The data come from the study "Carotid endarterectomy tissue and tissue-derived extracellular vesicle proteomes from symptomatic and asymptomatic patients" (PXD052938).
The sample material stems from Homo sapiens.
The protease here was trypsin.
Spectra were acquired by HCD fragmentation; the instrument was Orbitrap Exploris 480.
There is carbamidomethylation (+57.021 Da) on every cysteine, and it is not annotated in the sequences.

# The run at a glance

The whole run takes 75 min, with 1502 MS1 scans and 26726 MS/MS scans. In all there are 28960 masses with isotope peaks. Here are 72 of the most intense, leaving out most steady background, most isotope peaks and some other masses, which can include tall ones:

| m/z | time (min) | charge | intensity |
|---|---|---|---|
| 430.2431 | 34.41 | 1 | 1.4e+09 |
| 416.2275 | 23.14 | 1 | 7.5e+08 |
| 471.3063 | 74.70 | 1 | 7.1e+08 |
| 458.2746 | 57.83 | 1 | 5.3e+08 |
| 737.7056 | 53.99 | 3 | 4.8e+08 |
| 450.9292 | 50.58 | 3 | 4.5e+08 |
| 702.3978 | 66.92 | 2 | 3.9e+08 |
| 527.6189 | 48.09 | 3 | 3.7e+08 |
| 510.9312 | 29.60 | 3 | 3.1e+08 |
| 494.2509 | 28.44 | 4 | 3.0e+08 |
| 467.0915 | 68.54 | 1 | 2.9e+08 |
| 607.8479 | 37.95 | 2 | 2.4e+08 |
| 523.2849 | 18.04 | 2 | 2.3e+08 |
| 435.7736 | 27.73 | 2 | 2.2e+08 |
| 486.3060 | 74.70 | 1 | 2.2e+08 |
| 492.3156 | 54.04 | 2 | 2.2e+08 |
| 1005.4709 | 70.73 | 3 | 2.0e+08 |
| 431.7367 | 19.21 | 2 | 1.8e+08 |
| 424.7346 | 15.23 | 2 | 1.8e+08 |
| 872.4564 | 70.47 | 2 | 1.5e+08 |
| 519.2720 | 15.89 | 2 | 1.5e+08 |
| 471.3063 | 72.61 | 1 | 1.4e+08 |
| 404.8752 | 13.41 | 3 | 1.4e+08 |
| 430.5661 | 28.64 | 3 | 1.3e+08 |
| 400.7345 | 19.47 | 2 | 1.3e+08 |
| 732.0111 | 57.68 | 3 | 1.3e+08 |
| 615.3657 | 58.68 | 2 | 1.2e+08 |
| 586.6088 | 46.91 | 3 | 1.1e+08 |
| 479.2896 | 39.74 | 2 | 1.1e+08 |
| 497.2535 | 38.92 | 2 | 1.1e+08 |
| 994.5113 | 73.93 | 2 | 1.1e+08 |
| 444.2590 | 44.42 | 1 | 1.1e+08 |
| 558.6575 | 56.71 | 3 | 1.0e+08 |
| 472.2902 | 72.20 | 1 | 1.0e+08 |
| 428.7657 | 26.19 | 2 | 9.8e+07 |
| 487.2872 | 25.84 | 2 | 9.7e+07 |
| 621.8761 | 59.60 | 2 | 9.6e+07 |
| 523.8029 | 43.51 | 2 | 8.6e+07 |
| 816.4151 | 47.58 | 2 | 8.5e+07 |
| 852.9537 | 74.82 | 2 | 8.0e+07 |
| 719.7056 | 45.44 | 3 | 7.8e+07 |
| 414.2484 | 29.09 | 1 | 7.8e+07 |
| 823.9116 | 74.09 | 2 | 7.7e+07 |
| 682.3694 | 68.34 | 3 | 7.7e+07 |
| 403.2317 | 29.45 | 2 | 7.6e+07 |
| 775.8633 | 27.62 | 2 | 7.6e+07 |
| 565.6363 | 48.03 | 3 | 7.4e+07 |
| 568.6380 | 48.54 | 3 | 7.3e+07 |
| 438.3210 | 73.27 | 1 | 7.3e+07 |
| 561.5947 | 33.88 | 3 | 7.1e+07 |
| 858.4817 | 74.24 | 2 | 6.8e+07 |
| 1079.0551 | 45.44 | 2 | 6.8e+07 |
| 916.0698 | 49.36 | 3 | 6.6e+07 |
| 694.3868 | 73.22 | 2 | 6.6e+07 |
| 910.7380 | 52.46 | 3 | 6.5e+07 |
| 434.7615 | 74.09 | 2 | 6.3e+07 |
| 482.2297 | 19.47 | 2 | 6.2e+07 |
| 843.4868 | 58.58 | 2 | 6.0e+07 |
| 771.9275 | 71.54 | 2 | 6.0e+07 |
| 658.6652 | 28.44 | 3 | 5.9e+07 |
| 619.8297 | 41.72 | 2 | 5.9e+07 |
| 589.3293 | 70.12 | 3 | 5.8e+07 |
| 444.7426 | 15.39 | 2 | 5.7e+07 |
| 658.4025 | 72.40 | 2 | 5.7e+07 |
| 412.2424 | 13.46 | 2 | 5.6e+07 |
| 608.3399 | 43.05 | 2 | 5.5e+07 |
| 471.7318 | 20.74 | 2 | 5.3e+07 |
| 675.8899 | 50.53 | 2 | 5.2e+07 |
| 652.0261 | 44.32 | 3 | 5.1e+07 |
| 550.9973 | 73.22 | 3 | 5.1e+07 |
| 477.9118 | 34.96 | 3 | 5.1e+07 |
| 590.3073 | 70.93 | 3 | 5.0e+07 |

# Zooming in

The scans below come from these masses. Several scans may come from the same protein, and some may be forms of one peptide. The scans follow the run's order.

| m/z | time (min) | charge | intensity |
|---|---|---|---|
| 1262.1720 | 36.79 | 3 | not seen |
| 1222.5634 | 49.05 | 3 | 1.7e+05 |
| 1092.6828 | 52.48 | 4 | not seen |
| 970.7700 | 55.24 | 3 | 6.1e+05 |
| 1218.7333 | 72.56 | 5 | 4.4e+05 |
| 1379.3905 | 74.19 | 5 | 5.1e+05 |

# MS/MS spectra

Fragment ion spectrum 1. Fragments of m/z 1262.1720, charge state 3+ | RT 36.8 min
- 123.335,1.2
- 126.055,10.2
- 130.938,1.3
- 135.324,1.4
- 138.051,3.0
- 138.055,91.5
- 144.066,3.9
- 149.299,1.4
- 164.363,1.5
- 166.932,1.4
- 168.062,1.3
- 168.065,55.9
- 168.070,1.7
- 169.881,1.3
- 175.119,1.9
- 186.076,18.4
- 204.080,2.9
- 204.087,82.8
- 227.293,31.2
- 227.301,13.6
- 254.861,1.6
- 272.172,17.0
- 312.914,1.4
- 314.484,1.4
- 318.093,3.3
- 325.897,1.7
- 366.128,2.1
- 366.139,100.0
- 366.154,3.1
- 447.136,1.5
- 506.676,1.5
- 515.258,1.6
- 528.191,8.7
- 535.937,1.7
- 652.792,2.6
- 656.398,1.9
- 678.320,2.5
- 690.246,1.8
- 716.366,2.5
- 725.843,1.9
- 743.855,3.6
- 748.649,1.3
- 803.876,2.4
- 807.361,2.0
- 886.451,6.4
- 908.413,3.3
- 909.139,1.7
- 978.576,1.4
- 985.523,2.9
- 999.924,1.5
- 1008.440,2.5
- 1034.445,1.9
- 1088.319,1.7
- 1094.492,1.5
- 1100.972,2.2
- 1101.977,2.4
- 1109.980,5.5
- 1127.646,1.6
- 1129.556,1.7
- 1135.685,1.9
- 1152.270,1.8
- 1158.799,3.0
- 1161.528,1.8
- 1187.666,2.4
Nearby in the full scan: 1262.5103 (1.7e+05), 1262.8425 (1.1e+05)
Best candidate: VAYSNDSANWTEYQDPR with an N-glycan of about 1769 Da, composition not settled, 90%
Fragment ions: HexHexNAc 366.139, HexNAc fragment 138.055, HexNAc 204.087, HexNAc-2H2O 168.065, HexNAc-H2O 186.076, y2 272.172, Hex2HexNAc 528.191, Y1(2+) 1109.980, HexNAc fragment 144.066, y7 908.413, y5 678.320, Y0(2+) 1008.440, y6 807.361, y1 175.119, y4 515.258, y8 1094.492

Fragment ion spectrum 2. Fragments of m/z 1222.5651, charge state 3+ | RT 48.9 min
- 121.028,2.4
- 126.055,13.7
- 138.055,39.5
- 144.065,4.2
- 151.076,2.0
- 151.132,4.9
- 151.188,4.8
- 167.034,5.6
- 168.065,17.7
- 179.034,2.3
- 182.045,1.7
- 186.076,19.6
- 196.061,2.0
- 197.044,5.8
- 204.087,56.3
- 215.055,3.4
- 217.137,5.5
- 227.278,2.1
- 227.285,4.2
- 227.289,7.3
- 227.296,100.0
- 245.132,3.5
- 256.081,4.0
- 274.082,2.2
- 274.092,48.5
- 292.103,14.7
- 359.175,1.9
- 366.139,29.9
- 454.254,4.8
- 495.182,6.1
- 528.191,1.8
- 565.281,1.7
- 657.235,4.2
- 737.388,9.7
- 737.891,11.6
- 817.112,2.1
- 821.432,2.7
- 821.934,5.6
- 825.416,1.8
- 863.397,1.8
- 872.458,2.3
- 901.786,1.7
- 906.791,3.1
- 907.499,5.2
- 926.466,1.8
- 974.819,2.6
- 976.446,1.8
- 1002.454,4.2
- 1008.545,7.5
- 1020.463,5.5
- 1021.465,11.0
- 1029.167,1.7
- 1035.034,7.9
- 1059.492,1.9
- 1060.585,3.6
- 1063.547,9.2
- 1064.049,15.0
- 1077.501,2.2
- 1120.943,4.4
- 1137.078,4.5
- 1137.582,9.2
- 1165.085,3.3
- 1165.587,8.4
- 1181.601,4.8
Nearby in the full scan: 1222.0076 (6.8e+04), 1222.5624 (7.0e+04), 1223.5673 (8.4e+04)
Best candidate: unassigned

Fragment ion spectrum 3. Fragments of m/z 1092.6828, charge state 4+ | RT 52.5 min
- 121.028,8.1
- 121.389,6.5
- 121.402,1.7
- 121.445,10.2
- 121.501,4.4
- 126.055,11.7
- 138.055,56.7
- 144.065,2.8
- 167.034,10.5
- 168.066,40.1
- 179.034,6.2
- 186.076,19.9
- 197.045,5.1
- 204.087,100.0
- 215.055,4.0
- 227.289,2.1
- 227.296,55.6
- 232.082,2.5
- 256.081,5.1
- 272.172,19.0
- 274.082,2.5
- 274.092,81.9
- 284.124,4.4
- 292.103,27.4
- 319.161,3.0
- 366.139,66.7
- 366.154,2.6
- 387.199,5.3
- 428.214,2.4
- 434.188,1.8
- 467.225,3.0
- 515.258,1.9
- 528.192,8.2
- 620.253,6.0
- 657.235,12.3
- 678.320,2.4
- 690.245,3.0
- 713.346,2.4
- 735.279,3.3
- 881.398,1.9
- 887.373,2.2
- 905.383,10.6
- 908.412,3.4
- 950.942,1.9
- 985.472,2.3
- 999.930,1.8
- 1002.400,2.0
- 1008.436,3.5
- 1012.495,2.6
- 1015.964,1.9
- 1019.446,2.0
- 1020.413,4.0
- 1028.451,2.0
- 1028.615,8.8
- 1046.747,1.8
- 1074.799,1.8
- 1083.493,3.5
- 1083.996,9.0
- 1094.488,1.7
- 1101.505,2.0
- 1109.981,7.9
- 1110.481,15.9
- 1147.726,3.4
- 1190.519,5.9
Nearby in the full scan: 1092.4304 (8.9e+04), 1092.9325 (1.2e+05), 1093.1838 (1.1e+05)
Best candidate: VAYSNDSANWTEYQDPR carrying about 2352 Da of N-glycan of unsettled composition, 90%
Fragment ions: HexNAc 204.087, NeuAc-H2O 274.092, HexHexNAc 366.139, HexNAc fragment 138.055, HexNAc-2H2O 168.066, NeuAc 292.103, HexNAc-H2O 186.076, y2 272.172, Y1(2+)+i 1110.481, HexHexNAcNeuAc 657.235, Hex2HexNAc 528.192, Y1(2+) 1109.981, y9-18 1190.519, y3 387.199, Y0(2+) 1008.436, y7 908.412, HexNAc fragment 144.065, y5 678.320, y4 515.258, y8 1094.488

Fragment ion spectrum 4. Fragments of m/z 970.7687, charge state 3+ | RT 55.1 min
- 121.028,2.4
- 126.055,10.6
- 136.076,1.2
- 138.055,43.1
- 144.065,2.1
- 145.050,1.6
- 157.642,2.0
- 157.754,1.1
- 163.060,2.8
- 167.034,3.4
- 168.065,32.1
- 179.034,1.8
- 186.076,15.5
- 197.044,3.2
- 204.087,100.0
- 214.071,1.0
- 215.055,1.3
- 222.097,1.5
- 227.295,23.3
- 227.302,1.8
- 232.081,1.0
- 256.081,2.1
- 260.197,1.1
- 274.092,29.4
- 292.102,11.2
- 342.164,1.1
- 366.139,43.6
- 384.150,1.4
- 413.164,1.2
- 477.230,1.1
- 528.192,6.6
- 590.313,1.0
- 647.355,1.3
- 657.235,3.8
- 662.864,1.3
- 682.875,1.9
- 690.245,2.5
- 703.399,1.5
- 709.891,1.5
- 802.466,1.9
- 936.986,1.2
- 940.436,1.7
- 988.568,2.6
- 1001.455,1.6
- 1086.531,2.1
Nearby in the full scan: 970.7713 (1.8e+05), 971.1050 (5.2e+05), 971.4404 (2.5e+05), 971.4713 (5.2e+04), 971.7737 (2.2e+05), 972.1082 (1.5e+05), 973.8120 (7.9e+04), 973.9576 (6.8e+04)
Best candidate: no peptide assigned

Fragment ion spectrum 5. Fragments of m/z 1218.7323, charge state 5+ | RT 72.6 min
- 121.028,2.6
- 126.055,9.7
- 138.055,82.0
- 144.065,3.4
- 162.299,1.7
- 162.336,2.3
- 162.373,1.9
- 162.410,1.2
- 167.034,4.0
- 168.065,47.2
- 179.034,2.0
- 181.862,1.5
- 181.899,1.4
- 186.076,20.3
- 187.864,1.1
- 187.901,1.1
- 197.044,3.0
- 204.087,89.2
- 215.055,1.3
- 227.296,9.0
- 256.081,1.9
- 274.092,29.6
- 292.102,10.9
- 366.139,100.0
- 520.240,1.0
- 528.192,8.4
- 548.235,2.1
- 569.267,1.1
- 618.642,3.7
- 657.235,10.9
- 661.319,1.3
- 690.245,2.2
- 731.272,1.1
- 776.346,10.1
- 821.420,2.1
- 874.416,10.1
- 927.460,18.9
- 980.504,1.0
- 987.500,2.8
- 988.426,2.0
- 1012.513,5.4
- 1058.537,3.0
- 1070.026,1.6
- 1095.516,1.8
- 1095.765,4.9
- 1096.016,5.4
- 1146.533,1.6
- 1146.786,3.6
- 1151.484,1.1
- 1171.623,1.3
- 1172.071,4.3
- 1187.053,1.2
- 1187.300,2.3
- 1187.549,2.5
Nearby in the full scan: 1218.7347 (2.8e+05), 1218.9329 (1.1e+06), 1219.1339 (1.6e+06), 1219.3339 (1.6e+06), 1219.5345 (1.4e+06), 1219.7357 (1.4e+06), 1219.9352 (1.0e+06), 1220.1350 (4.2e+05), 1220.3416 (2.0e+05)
Best candidate: not identified

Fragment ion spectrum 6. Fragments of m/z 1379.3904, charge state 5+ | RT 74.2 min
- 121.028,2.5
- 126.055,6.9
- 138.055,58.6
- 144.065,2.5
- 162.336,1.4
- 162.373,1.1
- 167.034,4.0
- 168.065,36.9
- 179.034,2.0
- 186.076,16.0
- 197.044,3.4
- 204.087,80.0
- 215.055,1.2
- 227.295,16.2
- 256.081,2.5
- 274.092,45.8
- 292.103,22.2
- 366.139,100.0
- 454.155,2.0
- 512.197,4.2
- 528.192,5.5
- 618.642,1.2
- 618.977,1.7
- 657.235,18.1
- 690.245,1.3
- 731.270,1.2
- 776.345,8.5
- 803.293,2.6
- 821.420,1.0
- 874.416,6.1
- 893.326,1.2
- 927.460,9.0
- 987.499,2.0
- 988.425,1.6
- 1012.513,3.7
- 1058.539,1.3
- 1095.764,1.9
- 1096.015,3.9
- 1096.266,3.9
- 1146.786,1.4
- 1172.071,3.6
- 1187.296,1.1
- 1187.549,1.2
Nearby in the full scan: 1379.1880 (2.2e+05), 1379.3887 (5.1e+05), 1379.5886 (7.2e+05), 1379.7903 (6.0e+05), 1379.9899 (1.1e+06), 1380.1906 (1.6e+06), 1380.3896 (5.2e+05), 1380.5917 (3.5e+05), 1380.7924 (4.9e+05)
Best candidate: no confident match

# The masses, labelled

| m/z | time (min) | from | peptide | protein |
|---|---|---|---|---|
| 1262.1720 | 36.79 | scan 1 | VAYSNDSANWTEYQDPR, glycosylated (about 1769 Da of glycan, composition uncertain) | MFGE8 |
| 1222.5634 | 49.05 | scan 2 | not assigned | - |
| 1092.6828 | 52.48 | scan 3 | VAYSNDSANWTEYQDPR carrying about 2352 Da of N-glycan of unsettled composition | MFGE8 |
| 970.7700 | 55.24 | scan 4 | not assigned | - |
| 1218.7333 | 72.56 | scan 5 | not assigned | - |
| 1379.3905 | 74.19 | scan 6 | not assigned | - |